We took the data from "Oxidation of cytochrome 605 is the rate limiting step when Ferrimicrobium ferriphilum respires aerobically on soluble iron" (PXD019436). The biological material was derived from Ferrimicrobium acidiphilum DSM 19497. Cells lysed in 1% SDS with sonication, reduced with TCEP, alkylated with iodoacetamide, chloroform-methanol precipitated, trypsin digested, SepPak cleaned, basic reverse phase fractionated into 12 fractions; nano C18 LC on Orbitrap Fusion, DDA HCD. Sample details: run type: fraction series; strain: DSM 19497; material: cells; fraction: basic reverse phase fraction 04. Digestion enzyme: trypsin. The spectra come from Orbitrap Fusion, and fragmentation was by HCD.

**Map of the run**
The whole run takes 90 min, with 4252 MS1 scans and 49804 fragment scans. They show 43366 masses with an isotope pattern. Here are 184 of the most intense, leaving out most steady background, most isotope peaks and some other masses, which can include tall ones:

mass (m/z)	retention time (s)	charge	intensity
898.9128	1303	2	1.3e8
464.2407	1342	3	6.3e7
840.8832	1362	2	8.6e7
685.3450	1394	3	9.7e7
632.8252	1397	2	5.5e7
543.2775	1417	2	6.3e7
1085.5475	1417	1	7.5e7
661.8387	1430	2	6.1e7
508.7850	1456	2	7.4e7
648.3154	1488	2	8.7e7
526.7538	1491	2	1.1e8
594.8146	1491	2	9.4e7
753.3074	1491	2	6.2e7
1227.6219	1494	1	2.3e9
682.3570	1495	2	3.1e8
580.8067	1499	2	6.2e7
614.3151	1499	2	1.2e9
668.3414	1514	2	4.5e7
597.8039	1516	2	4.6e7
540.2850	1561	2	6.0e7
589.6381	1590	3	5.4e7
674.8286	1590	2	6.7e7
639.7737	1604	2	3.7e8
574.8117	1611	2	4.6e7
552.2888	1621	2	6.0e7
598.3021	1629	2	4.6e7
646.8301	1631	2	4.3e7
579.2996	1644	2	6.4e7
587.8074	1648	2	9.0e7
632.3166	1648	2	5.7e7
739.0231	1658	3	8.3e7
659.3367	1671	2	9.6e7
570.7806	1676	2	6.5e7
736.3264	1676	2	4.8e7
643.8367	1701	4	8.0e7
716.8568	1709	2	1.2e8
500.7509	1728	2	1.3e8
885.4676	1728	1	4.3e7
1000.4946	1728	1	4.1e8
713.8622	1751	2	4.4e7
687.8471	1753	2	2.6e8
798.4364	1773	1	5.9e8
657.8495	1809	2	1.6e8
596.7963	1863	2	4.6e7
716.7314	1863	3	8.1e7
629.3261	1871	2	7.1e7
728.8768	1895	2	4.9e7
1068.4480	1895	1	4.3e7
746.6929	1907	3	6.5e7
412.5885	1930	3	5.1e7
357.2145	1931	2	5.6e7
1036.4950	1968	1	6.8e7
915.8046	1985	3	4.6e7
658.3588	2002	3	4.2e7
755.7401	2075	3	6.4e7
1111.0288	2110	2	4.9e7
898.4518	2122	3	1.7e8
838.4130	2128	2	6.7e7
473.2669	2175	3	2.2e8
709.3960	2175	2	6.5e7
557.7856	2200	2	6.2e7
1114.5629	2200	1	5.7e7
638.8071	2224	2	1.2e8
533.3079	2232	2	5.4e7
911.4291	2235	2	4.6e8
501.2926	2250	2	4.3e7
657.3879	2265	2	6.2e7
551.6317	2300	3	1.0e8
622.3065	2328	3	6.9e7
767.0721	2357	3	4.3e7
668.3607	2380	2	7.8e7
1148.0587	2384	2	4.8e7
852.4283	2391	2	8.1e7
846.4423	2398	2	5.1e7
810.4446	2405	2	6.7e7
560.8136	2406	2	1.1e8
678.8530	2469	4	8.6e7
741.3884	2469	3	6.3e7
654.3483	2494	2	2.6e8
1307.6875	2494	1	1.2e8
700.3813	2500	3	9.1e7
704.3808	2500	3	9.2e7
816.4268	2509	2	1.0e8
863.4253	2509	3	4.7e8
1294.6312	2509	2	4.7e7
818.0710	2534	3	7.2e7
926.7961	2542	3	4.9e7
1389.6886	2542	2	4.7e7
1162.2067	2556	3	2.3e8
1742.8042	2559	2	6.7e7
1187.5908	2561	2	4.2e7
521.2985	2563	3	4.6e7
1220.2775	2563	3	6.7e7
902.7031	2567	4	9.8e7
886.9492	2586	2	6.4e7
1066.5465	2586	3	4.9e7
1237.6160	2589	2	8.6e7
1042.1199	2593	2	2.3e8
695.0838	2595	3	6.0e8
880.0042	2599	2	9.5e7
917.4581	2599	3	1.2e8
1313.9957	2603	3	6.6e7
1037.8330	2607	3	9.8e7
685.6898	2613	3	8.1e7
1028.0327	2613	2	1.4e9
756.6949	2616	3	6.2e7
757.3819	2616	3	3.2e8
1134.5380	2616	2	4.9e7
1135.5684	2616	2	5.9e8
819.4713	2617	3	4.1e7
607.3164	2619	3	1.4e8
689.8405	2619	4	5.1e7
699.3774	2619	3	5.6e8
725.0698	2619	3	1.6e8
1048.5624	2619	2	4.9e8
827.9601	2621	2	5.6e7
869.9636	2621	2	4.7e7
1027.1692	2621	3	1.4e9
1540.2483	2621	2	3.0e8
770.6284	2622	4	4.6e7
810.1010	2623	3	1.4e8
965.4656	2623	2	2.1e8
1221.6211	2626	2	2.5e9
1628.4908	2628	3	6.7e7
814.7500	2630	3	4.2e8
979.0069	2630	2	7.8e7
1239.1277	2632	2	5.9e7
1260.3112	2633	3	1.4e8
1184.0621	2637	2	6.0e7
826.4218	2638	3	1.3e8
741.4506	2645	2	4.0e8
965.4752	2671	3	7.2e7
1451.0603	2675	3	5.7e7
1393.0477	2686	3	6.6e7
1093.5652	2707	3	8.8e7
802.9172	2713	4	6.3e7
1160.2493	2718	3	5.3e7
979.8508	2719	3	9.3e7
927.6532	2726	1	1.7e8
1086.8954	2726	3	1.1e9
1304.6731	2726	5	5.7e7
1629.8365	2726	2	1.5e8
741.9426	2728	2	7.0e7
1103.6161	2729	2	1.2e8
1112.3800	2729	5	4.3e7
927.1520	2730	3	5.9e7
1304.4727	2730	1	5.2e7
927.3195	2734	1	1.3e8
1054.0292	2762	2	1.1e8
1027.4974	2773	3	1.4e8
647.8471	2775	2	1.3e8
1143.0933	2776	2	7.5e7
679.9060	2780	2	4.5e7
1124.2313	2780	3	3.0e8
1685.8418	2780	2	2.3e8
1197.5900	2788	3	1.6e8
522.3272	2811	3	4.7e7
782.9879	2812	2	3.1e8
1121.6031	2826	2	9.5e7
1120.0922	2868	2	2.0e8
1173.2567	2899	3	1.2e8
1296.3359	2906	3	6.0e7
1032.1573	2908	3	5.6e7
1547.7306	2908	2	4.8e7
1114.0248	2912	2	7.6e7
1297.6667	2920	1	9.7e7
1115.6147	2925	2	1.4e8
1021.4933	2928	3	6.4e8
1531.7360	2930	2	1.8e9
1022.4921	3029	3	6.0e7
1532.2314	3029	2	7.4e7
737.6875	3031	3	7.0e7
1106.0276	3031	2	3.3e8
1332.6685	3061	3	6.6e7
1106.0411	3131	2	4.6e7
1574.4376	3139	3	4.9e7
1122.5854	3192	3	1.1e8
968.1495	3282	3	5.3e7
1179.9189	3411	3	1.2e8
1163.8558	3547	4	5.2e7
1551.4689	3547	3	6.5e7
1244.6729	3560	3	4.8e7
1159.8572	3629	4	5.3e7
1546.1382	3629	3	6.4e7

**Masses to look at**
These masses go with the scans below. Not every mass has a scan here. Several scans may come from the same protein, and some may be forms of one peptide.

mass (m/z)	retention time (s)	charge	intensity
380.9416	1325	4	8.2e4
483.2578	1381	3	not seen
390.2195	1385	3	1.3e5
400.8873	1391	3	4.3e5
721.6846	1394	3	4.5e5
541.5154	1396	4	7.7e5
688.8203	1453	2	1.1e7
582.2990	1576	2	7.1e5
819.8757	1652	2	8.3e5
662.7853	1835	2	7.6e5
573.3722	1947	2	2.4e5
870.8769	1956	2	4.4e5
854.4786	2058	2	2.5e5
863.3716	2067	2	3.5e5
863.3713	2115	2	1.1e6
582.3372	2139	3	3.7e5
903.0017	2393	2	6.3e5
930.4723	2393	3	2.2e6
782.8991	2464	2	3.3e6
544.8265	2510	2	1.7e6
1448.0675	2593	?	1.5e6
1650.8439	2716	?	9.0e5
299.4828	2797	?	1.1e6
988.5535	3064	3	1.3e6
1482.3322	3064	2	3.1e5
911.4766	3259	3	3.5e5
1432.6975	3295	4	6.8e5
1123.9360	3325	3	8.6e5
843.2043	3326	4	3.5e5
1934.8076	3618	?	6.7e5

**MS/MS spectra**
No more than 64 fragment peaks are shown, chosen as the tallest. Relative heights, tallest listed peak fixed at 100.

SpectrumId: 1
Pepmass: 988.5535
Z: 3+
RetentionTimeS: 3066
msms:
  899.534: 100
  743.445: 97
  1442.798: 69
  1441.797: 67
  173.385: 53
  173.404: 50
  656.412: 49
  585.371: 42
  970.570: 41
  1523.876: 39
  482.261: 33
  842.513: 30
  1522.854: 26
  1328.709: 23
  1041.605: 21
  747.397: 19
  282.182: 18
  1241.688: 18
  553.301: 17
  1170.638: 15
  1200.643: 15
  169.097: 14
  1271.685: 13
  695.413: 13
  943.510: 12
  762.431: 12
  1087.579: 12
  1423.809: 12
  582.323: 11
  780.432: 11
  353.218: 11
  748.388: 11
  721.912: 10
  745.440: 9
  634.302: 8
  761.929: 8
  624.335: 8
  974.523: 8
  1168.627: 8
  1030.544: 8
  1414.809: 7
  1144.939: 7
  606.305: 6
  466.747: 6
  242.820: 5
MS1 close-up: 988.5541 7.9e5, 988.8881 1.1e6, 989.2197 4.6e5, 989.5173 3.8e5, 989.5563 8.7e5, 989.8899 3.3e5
Peak identities: 899.534 (y9) | 743.445 (y7) | 1442.798 (b14 M+1) | 1441.797 (b14) | 656.412 (y6) | 585.371 (y5) | 970.570 (y10) | 482.261 (internal PAIAE) | 842.513 (y8) | 1522.854 (y16) | 1328.709 (b13) | 1041.605 (y11) | 747.397 (b6) | 282.182 (internal IPA) | 1241.688 (y13) | 553.301 (internal PAIAEA) | 1170.638 (y12) | 1200.643 (b11) | 169.097 (internal PA) | 1271.685 (b12) | 943.510 (b8) | 762.431 (y16^2 M+1) | 1087.579 (b10) | 1423.809 (b14-18) | 353.218 (internal PAIA) | 761.929 (y16^2) | 1030.544 (b9)
Proposed sequence: LLLEDYPVSGLAGIPAIAEAAGVSAPTIVR (confidence 0.99)

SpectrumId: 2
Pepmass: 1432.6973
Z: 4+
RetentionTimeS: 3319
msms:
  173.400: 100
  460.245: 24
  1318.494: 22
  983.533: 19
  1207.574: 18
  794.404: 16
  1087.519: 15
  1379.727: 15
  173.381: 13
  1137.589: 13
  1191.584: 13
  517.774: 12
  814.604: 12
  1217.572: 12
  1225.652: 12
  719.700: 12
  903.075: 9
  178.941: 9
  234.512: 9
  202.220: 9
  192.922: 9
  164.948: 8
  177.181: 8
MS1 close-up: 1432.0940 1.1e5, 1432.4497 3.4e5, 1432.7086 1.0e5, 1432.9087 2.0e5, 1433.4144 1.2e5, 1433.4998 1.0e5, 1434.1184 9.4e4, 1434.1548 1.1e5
Peak identities: no ion series assigned
Proposed sequence: not identified

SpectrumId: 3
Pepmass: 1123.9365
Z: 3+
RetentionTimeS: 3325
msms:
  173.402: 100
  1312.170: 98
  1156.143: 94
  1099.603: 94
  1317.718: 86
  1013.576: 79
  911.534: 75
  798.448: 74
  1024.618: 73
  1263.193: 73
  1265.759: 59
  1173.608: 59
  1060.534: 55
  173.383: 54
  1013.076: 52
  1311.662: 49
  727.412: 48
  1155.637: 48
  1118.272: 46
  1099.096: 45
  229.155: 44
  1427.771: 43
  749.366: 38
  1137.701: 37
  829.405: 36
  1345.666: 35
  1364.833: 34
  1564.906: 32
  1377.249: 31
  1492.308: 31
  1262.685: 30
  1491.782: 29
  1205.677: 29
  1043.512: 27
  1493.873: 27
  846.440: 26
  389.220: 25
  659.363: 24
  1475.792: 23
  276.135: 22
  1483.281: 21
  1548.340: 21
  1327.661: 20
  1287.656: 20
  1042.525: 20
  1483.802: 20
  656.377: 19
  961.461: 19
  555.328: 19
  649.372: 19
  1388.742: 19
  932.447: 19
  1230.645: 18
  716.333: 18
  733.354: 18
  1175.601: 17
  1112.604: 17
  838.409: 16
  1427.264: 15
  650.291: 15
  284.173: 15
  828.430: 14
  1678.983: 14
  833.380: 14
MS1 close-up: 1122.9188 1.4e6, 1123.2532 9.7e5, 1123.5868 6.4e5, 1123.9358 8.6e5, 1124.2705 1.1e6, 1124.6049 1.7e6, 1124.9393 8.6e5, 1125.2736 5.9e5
Peak identities: 1156.143 (y22^2 M+1) | 1099.603 (y21^2 M+1) | 1013.576 (y19^2 M+1) | 911.534 (y9) | 798.448 (y8) | 1024.618 (y10) | 1263.193 (y24^2 M+1) | 1265.759 (y12) | 1173.608 (b10) | 1060.534 (b9) | 1013.076 (y19^2) | 727.412 (y7) | 1155.637 (y22^2) | 1118.272 (p-17^3) | 1099.096 (y21^2) | 1427.771 (y27^2 M+1) | 1137.701 (y11) | 829.405 (b7-17) | 1345.666 (b12) | 1364.833 (y13) | 1564.906 (y15) | 1262.685 (y24^2) | 1043.512 (b9-17) | 1493.873 (y14) | 846.440 (b7) | 389.220 (b3) | 276.135 (b2) | 1327.661 (b12-18) | 1042.525 (b9-18) | 656.377 (y6) | 961.461 (b8) | 555.328 (y5) | 1230.645 (b11) | 716.333 (b6-17) | 733.354 (b6) | 1427.264 (y27^2) | 284.173 (y2) | 828.430 (b7-18)
Proposed sequence: QFLQTDIDVLGDPSYLAEVQLLIAATSALHK (confidence 0.99)

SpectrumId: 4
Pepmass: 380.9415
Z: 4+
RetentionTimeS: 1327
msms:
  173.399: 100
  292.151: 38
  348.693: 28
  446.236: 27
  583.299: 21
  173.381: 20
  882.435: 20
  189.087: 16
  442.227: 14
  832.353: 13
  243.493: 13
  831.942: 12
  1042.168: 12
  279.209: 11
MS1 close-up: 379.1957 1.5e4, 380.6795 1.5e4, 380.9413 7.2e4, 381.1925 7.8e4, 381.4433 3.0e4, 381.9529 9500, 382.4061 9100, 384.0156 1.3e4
Peak identities: 292.151 (y5^2) | 348.693 (y6^2) | 446.236 (y4) | 583.299 (y5) | 189.087 (a2)
Proposed sequence: SEVHSVADLHDGVR (confidence 0.90)

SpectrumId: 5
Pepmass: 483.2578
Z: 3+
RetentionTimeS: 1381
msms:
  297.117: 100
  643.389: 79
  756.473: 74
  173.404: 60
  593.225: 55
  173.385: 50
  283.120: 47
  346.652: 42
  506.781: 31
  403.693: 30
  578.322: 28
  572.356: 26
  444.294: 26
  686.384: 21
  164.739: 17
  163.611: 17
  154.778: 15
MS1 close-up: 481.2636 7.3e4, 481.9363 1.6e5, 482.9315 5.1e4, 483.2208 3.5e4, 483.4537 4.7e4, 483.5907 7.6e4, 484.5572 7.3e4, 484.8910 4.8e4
Peak identities: 297.117 (b5^2) | 643.389 (y6) | 756.473 (y7) | 593.225 (b5) | 346.652 (b6^2) | 572.356 (y5) | 444.294 (y4)
Proposed sequence: HSC(cam)AHVLAQAVVR (confidence 0.90)

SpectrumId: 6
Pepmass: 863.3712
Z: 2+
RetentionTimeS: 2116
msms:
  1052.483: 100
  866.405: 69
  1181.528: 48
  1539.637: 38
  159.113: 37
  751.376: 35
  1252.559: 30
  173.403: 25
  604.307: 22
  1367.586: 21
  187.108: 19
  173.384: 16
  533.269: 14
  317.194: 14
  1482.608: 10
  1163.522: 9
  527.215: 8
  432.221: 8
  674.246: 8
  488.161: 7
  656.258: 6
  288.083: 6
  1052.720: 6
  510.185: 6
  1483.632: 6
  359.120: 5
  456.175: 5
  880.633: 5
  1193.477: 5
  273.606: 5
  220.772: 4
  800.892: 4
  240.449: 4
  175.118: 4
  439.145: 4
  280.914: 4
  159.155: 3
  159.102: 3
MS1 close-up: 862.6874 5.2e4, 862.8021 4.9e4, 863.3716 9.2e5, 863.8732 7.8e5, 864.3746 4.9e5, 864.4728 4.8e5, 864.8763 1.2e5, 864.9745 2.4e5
Peak identities: 1052.483 (y9) | 866.405 (y8) | 1181.528 (y10) | 1539.637 (y14) | 159.113 (a2) | 751.376 (y7) | 1252.559 (y11) | 604.307 (y6) | 1367.586 (y12) | 187.108 (b2) | 533.269 (y5) | 317.194 (y3) | 1482.608 (y13) | 1163.522 (y10-18) | 527.215 (b6-18) | 432.221 (y4) | 656.258 (b7-18) | 288.083 (internal GDD) | 359.120 (internal GDDA) | 456.175 (b5-18) | 1193.477 (b11) | 175.118 (y1)
Proposed sequence: SVGDDAEWDFATN(deam)AAR (confidence 0.99)

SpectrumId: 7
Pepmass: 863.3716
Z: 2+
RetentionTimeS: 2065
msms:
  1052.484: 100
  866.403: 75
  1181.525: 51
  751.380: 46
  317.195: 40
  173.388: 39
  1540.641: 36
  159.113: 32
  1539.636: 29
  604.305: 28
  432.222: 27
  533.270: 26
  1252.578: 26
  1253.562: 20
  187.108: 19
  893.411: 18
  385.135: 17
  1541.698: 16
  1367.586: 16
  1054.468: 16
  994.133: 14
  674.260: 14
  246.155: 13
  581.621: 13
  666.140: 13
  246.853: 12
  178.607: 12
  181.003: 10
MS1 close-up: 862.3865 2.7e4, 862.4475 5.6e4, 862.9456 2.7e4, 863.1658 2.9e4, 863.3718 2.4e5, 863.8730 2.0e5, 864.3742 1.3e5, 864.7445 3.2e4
The same precursor as scan 6. The peaks in common include scan 6's y6, y7, y8, y9, y10, y11, y12 and y14.
Peak identities: 1052.484 (y9) | 866.403 (y8) | 1181.525 (y10) | 751.380 (y7) | 317.195 (y3) | 1540.641 (y14 M+1) | 159.113 (a2) | 1539.636 (y14) | 604.305 (y6) | 432.222 (y4) | 533.270 (y5) | 1252.578 (y11) | 187.108 (b2) | 1367.586 (y12) | 674.260 (b7) | 246.155 (y2)
Proposed sequence: SVGDDAEWDFATN(deam)AAR (confidence 0.99)

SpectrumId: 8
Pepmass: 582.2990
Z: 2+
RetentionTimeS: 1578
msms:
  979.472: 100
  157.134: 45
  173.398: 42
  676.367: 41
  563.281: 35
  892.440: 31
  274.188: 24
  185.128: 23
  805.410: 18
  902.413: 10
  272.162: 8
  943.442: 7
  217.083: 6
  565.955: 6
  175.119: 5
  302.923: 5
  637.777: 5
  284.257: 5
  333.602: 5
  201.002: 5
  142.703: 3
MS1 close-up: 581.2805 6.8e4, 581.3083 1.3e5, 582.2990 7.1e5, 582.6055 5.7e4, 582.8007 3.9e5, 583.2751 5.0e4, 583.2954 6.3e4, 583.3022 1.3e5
Peak identities: 979.472 (y9) | 157.134 (a2) | 676.367 (y6) | 563.281 (y5) | 892.440 (y8) | 274.188 (y2) | 185.128 (b2) | 805.410 (y7) | 272.162 (b3) | 217.083 (internal SQ(deam)) | 175.119 (y1)
Proposed sequence: ALSSQ(deam)LSSDVR (confidence 0.99)

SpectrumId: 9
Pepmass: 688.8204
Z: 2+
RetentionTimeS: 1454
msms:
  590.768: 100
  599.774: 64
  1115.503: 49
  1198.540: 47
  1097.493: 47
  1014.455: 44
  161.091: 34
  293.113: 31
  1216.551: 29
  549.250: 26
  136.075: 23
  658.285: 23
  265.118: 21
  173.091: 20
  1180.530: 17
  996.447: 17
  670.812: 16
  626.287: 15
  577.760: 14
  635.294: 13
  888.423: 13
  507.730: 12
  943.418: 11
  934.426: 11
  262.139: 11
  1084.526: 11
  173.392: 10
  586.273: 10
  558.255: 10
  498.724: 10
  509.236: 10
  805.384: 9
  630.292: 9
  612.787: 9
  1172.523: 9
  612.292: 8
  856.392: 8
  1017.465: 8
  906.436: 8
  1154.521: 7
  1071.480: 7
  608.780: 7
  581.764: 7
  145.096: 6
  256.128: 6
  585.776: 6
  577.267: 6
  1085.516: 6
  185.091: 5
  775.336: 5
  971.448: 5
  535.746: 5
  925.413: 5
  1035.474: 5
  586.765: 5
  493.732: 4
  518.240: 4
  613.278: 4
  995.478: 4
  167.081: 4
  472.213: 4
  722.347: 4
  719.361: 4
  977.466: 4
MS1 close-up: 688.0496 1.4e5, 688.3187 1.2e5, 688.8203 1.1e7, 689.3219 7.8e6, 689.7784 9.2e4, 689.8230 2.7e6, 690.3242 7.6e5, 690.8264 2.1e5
Peak identities: 599.774 (b11-18^2) | 1115.503 (b10) | 1198.540 (b11-18) | 1097.493 (b10-18) | 1014.455 (b9) | 161.091 (y2) | 293.113 (b2) | 1216.551 (b11) | 549.250 (b10-18^2) | 136.075 (immonium Y) | 658.285 (b5) | 265.118 (a2) | 173.091 (internal AT) | 996.447 (b9-18) | 635.294 (b12-18^2) | 507.730 (b9^2) | 943.418 (b8) | 262.139 (y3) | 1084.526 (y11) | 558.255 (b10^2) | 498.724 (b9-18^2) | 630.292 (a5) | 856.392 (b7) | 608.780 (b11^2) | 145.096 (internal AT-28) | 971.448 (y10) | 925.413 (b8-18) | 472.213 (b8^2) | 719.361 (y8)
Proposed sequence: YEIDHPTSATTAA (confidence 0.99)

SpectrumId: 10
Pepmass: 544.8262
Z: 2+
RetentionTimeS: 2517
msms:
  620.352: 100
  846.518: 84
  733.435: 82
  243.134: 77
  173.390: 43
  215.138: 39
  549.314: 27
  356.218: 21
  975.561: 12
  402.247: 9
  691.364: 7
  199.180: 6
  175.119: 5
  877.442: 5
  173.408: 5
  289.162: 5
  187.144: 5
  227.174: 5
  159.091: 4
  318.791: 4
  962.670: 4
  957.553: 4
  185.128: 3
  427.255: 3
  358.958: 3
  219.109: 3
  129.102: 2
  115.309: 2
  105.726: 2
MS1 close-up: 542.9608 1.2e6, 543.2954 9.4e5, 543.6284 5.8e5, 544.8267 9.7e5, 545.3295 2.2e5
Peak identities: 620.352 (y5) | 846.518 (y7) | 733.435 (y6) | 243.134 (b2) | 215.138 (a2) | 549.314 (y4) | 356.218 (b3) | 975.561 (y8) | 402.247 (y3) | 199.180 (internal II-28) | 175.119 (y1) | 289.162 (y2) | 227.174 (internal II) | 185.128 (internal IA) | 427.255 (internal Q(deam)IIA)
Proposed sequence: LQ(deam)IIAFLNR (confidence 0.99)

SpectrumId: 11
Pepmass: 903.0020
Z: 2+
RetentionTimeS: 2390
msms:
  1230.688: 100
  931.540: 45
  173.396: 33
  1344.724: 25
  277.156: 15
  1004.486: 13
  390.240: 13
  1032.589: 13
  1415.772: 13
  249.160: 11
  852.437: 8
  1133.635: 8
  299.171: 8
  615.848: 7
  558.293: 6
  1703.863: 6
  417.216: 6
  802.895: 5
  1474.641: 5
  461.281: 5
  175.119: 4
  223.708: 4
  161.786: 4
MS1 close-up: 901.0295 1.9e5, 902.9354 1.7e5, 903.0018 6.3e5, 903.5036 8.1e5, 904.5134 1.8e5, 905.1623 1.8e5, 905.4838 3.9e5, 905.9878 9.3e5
Peak identities: 1230.688 (y11) | 931.540 (y8) | 1344.724 (y12) | 277.156 (b2) | 390.240 (b3) | 1032.589 (y9) | 1415.772 (y13) | 249.160 (a2) | 1133.635 (y10) | 299.171 (internal LAN) | 615.848 (y11^2) | 558.293 (b5-17) | 461.281 (b4) | 175.119 (y1)
Proposed sequence: LYLANPTTPVALTFQR (confidence 0.99)

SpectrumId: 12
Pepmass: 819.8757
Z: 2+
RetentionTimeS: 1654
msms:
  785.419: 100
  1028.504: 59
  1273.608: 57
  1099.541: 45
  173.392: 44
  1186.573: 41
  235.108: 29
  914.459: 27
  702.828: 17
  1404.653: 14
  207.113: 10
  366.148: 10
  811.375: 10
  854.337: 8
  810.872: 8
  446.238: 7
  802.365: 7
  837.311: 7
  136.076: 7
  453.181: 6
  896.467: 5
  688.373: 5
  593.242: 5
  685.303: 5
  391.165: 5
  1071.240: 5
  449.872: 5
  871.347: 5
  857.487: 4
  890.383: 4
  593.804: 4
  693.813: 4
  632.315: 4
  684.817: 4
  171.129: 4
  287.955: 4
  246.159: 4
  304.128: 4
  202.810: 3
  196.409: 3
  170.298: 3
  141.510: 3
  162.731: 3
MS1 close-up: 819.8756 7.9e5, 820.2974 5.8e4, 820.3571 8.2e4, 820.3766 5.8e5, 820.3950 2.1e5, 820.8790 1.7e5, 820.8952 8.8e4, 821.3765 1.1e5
Peak identities: 785.419 (y7) | 1028.504 (y9) | 1273.608 (y12) | 1099.541 (y10) | 1186.573 (y11) | 235.108 (b2) | 914.459 (y8) | 702.828 (y13^2) | 1404.653 (y13) | 207.113 (a2) | 366.148 (b3) | 811.375 (p-18^2 M+1) | 854.337 (b8) | 810.872 (p-18^2) | 446.238 (y4) | 837.311 (b8-17) | 136.076 (immonium Y) | 453.181 (b4) | 688.373 (y6) | 593.242 (b6-18) | 693.813 (y13-18^2) | 246.159 (y2)
Proposed sequence: YAMSSANEPIEEAAR (confidence 0.99)

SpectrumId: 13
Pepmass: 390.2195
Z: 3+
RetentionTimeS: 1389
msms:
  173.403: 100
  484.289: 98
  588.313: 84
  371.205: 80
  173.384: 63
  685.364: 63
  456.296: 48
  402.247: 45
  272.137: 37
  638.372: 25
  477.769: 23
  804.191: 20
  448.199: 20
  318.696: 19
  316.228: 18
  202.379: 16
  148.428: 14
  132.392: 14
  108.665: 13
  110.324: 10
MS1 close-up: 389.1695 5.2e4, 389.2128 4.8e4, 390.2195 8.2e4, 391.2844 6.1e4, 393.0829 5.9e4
Peak identities: 484.289 (b4) | 588.313 (y6) | 371.205 (b3) | 685.364 (y7) | 456.296 (a4) | 402.247 (y4) | 272.137 (b2)
Proposed sequence: RDVLPGEAGVR (confidence 0.99)

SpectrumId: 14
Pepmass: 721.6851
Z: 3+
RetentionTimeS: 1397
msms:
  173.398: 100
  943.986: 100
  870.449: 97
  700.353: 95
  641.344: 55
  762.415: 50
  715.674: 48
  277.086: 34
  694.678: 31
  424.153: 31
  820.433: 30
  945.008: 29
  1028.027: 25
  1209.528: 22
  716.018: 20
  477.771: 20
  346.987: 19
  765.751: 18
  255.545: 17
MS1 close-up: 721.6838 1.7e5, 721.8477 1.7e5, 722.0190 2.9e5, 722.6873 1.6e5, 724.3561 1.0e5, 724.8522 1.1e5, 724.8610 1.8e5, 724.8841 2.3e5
Peak identities: 943.986 (y18^2) | 870.449 (y17^2) | 700.353 (p-64^3) | 641.344 (y12^2) | 762.415 (y15^2) | 715.674 (p-18^3) | 277.086 (b2) | 424.153 (b3) | 716.018 (p-17^3) | 477.771 (y9^2)
Proposed sequence: M(ox)EFTDGGKPTEPLKDTGPAR (confidence 0.90)

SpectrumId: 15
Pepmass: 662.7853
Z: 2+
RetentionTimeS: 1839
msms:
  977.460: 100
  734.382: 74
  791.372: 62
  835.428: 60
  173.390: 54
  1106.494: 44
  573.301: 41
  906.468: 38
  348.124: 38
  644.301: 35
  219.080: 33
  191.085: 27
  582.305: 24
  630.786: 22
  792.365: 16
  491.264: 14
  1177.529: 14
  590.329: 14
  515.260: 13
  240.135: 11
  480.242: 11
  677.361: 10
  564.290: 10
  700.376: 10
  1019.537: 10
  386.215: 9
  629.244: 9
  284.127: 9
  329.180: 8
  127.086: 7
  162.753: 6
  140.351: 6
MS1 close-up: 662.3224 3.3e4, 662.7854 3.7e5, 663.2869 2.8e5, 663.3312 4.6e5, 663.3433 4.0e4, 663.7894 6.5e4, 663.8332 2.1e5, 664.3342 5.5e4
Peak identities: 977.460 (y7) | 791.372 (y6) | 1106.494 (y8) | 348.124 (b3) | 644.301 (y5) | 219.080 (b2) | 191.085 (a2) | 630.786 (p-64^2) | 1177.529 (y9) | 515.260 (y4) | 386.215 (y3) | 284.127 (b3-64)
Proposed sequence: M(ox)AEWFEENPR (confidence 0.99)

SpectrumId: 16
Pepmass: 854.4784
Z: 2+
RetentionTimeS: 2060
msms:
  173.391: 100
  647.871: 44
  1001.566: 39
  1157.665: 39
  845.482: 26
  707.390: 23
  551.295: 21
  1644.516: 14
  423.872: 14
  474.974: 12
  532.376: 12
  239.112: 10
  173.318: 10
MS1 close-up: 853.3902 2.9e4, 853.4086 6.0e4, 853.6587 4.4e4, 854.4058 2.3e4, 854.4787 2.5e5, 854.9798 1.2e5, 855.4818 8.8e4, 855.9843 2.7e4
Peak identities: 647.871 (y13^2) | 1001.566 (y10) | 1157.665 (y12) | 845.482 (y8) | 707.390 (b8) | 551.295 (b6)
Proposed sequence: VSGGLHGVGVSVVNALSR (confidence 0.60)

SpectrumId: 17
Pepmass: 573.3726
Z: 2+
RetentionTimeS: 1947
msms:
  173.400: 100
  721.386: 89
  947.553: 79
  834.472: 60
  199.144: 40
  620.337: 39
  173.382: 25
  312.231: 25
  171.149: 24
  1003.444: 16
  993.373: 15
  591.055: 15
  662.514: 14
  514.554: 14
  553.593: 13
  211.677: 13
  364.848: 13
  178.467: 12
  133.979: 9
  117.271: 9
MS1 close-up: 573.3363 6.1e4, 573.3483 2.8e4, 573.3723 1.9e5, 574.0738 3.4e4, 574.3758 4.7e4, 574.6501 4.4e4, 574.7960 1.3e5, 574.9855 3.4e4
Peak identities: no ion series assigned
Proposed sequence: unassigned

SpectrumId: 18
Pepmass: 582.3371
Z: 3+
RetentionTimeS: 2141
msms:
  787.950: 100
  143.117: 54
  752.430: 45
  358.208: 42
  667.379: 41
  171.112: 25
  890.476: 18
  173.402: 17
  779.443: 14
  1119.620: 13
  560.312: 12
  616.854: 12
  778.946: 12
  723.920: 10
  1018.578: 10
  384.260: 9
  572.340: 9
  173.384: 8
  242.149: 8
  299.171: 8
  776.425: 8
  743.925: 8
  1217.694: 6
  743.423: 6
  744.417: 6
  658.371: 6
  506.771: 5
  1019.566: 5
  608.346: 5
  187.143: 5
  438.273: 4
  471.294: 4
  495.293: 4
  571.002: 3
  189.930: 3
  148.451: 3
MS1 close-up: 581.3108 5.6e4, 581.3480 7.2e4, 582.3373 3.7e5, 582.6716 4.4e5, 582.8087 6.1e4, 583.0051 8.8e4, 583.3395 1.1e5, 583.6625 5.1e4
Peak identities: 787.950 (y16^2) | 143.117 (a2) | 752.430 (y15^2) | 358.208 (y4) | 667.379 (y13^2) | 171.112 (b2) | 890.476 (y9) | 779.443 (y16-17^2) | 1119.620 (y11) | 560.312 (y11^2) | 616.854 (y12^2) | 778.946 (y16-18^2) | 723.920 (y14^2) | 1018.578 (y10) | 572.340 (y6) | 242.149 (b3) | 299.171 (b4) | 776.425 (y8) | 743.925 (y15-17^2) | 743.423 (y15-18^2) | 658.371 (y13-18^2) | 608.346 (y12-17^2) | 471.294 (y5) | 495.293 (b6-18)
Proposed sequence: GIAGLTITKNGFTLPGGK (confidence 0.99)

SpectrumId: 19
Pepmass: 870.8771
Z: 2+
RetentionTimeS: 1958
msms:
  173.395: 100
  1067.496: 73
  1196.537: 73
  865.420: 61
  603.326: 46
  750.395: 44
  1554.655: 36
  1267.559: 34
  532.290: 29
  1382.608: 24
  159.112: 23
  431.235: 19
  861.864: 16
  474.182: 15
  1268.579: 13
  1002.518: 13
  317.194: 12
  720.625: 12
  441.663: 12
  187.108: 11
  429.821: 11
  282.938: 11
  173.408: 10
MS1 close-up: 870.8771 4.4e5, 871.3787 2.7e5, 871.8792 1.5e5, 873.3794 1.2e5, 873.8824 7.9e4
Compared with scan 7, this peptide measures about 15.01 Da heavier. The peaks in common include scan 7's b2 and y3. Moved by the same mass: scan 7's y9 to 1067.496, y10 to 1196.537, y12 to 1382.608, y14 to 1554.655.
Peak identities: 1067.496 (y9) | 1196.537 (y10) | 865.420 (y8) | 603.326 (y6) | 750.395 (y7) | 1554.655 (y14) | 1267.559 (y11) | 532.290 (y5) | 1382.608 (y12) | 159.112 (a2) | 431.235 (y4) | 861.864 (p-18^2) | 474.182 (b5) | 317.194 (y3) | 187.108 (b2)
Proposed sequence: SVGDDAEW(ox)DFATNAAR (confidence 0.90)

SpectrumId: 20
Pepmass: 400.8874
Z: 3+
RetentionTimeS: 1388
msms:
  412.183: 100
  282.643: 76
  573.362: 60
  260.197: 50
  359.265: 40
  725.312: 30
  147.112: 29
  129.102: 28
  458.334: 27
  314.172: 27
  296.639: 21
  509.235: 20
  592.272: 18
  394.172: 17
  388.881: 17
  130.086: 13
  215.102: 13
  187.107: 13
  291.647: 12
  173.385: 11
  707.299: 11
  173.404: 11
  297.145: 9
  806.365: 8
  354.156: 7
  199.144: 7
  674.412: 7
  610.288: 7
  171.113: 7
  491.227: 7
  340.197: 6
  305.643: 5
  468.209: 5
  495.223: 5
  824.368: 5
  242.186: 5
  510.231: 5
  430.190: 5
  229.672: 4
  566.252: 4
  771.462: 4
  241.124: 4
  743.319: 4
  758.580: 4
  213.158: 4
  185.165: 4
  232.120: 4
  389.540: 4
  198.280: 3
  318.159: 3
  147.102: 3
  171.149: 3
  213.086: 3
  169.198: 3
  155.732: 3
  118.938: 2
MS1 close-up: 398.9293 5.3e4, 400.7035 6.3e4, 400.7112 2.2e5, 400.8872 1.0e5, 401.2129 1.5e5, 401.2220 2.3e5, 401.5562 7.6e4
Peak identities: 412.183 (b4-18) | 573.362 (y5) | 260.197 (y2) | 359.265 (y3) | 725.312 (b7-18) | 147.112 (y1) | 129.102 (y1-18) | 458.334 (y4) | 314.172 (internal DVV) | 509.235 (b5-18) | 130.086 (y1-17) | 215.102 (internal DV) | 187.107 (internal DV-28) | 199.144 (internal VV) | 674.412 (y6) | 610.288 (b6-18) | 305.643 (b6-18^2) | 824.368 (b8-18) | 242.186 (y2-18) | 430.190 (b4) | 229.672 (y4^2) | 771.462 (y7) | 743.319 (b7) | 213.158 (internal VL) | 185.165 (internal VL-28) | 171.149 (internal VV-28) | 213.086 (internal DP)
Proposed sequence: EGKDPTDVVLK (confidence 0.99)

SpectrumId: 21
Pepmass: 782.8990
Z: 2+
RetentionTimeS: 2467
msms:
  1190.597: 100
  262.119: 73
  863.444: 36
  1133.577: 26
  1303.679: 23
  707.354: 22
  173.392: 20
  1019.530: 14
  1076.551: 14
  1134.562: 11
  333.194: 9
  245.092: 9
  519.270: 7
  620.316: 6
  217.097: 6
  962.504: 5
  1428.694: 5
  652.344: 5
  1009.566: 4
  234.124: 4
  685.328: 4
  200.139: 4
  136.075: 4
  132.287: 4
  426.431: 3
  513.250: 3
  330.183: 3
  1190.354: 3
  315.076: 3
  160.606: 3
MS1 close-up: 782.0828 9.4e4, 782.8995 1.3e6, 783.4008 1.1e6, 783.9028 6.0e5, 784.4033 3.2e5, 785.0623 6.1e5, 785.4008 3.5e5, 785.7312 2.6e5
Peak identities: 1190.597 (y12) | 262.119 (b2) | 863.444 (y7) | 1133.577 (y11) | 1303.679 (y13) | 707.354 (y5) | 1019.530 (y9) | 1076.551 (y10) | 333.194 (y2) | 245.092 (b2-17) | 519.270 (y3) | 620.316 (y4) | 962.504 (y8) | 652.344 (y13^2) | 234.124 (a2) | 685.328 (b8-17)
Proposed sequence: FNIGGGGVGVSTWWK (confidence 0.99)

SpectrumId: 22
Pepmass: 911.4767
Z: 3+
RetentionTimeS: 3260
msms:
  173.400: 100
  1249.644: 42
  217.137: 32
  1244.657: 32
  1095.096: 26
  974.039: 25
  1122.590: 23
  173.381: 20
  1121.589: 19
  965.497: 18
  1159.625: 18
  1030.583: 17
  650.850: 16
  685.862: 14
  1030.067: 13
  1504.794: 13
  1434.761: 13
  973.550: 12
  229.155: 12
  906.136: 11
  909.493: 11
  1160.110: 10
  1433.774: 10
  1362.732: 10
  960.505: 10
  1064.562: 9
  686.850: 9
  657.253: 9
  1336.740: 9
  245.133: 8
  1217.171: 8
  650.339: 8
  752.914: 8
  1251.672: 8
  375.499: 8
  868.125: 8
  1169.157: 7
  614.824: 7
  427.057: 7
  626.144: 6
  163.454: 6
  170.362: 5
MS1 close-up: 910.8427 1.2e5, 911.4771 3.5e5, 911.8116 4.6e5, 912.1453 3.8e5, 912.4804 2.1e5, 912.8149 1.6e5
Peak identities: 1249.644 (y12) | 217.137 (a2) | 1244.657 (y24^2) | 1095.096 (y21^2) | 974.039 (y19^2) | 1122.590 (y10 M+1) | 1121.589 (y10) | 965.497 (y8) | 1030.583 (y20^2) | 1504.794 (y15) | 909.493 (y18^2) | 1433.774 (y14) | 1362.732 (y13) | 1064.562 (y9) | 245.133 (b2) | 752.914 (y15^2)
Proposed sequence: MLGNQEIQ(deam)SLIAAIGAGVGEEFDIKK (confidence 0.70); MLGN(deam)QEIQSLIAAIGAGVGEEFDIKK (confidence 0.10); MLGNQ(deam)EIQSLIAAIGAGVGEEFDIKK (confidence 0.05)
The doubt is over which residue is modified.

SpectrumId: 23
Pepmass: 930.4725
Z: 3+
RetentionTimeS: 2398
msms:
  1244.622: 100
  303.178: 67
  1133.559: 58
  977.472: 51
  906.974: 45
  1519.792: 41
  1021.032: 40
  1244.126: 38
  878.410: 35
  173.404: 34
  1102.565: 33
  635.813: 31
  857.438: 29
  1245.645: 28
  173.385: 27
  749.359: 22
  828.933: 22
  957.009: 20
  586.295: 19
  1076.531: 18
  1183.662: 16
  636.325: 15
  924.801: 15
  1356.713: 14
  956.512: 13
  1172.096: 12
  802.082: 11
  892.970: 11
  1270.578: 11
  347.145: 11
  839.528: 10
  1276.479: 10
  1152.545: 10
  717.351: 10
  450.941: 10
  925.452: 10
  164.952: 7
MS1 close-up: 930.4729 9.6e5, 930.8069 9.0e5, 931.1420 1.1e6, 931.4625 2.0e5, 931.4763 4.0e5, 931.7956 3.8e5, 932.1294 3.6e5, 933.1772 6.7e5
Peak identities: no ion series assigned
Proposed sequence: no reliable match

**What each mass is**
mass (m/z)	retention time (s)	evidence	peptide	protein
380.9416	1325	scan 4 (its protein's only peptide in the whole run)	SEVHSVADLHDGVR	hisG (rests on one peptide)
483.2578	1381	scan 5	HSC(cam)AHVLAQAVVR	thrZ
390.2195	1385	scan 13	RDVLPGEAGVR	hisS
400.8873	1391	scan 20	EGKDPTDVVLK	gyrBR
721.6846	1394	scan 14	M(ox)EFTDGGKPTEPLKDTGPAR	gyrBR
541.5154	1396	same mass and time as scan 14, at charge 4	M(ox)EFTDGGKPTEPLKDTGPAR	gyrBR
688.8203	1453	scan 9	YEIDHPTSATTAA	Uncharacterized protein (A0A0D8FYY8)
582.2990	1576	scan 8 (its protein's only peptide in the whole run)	ALSSQ(deam)LSSDVR	Uncharacterized protein (A0A0D8FRK7) (rests on one peptide)
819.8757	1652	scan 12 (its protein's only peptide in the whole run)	YAMSSANEPIEEAAR	msuD (rests on one peptide)
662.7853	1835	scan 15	M(ox)AEWFEENPR	gyrBR
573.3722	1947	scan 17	unlabelled	-
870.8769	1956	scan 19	SVGDDAEW(ox)DFATNAAR	thrZ
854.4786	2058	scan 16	VSGGLHGVGVSVVNALSR (uncertain)	gyrBR, if the peptide is right
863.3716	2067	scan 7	SVGDDAEWDFATN(deam)AAR	thrZ
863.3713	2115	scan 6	SVGDDAEWDFATN(deam)AAR	thrZ
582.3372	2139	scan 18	GIAGLTITKNGFTLPGGK	Uncharacterized protein (A0A0D8FYY8)
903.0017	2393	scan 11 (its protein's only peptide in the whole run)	LYLANPTTPVALTFQR	tagG (rests on one peptide)
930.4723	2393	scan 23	unlabelled	-
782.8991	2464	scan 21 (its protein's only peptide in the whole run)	FNIGGGGVGVSTWWK	Endo-beta-1,6-galactanase-like domain-containing protein (A0A0D8FXS2) (rests on one peptide)
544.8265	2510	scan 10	LQ(deam)IIAFLNR	gyrBR
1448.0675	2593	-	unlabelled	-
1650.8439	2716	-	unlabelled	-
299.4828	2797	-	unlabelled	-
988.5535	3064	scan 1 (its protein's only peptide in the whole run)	LLLEDYPVSGLAGIPAIAEAAGVSAPTIVR	rpiR (rests on one peptide)
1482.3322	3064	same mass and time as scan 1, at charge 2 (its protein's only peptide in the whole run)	LLLEDYPVSGLAGIPAIAEAAGVSAPTIVR	rpiR (rests on one peptide)
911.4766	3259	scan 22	MLGNQEIQ(deam)SLIAAIGAGVGEEFDIKK (site uncertain)	gyrBR
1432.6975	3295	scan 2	unlabelled	-
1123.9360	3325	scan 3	QFLQTDIDVLGDPSYLAEVQLLIAATSALHK	hisS
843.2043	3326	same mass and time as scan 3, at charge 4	QFLQTDIDVLGDPSYLAEVQLLIAATSALHK	hisS
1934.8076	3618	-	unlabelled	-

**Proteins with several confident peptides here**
- Scans 3 and 13: 2 peptides of Histidine--tRNA ligase (hisS, A0A0D8FTV4). These scans cover residues 11-21 and 133-163 of its 424 residues.
- Scans 5, 6, 7 and 19: 2 peptides of Threonine--tRNA ligase (thrZ, A0A0D8FXE8). These scans cover residues 68-80 and 428-443 of its 643 residues.
- Scans 9 and 18: 2 peptides of Uncharacterized protein (FEAC_00890, A0A0D8FYY8). These scans cover residues 50-62 and 127-144 of its 254 residues.
- Scans 10, 14, 15, 20 and 22: 5 peptides of DNA topoisomerase (ATP-hydrolyzing) (gyrBR, A0A0D8FW09). These scans cover residues 147-166, 197-205, 216-226, 366-375 and 470-495 of its 642 residues. Scan 16 may belong here too.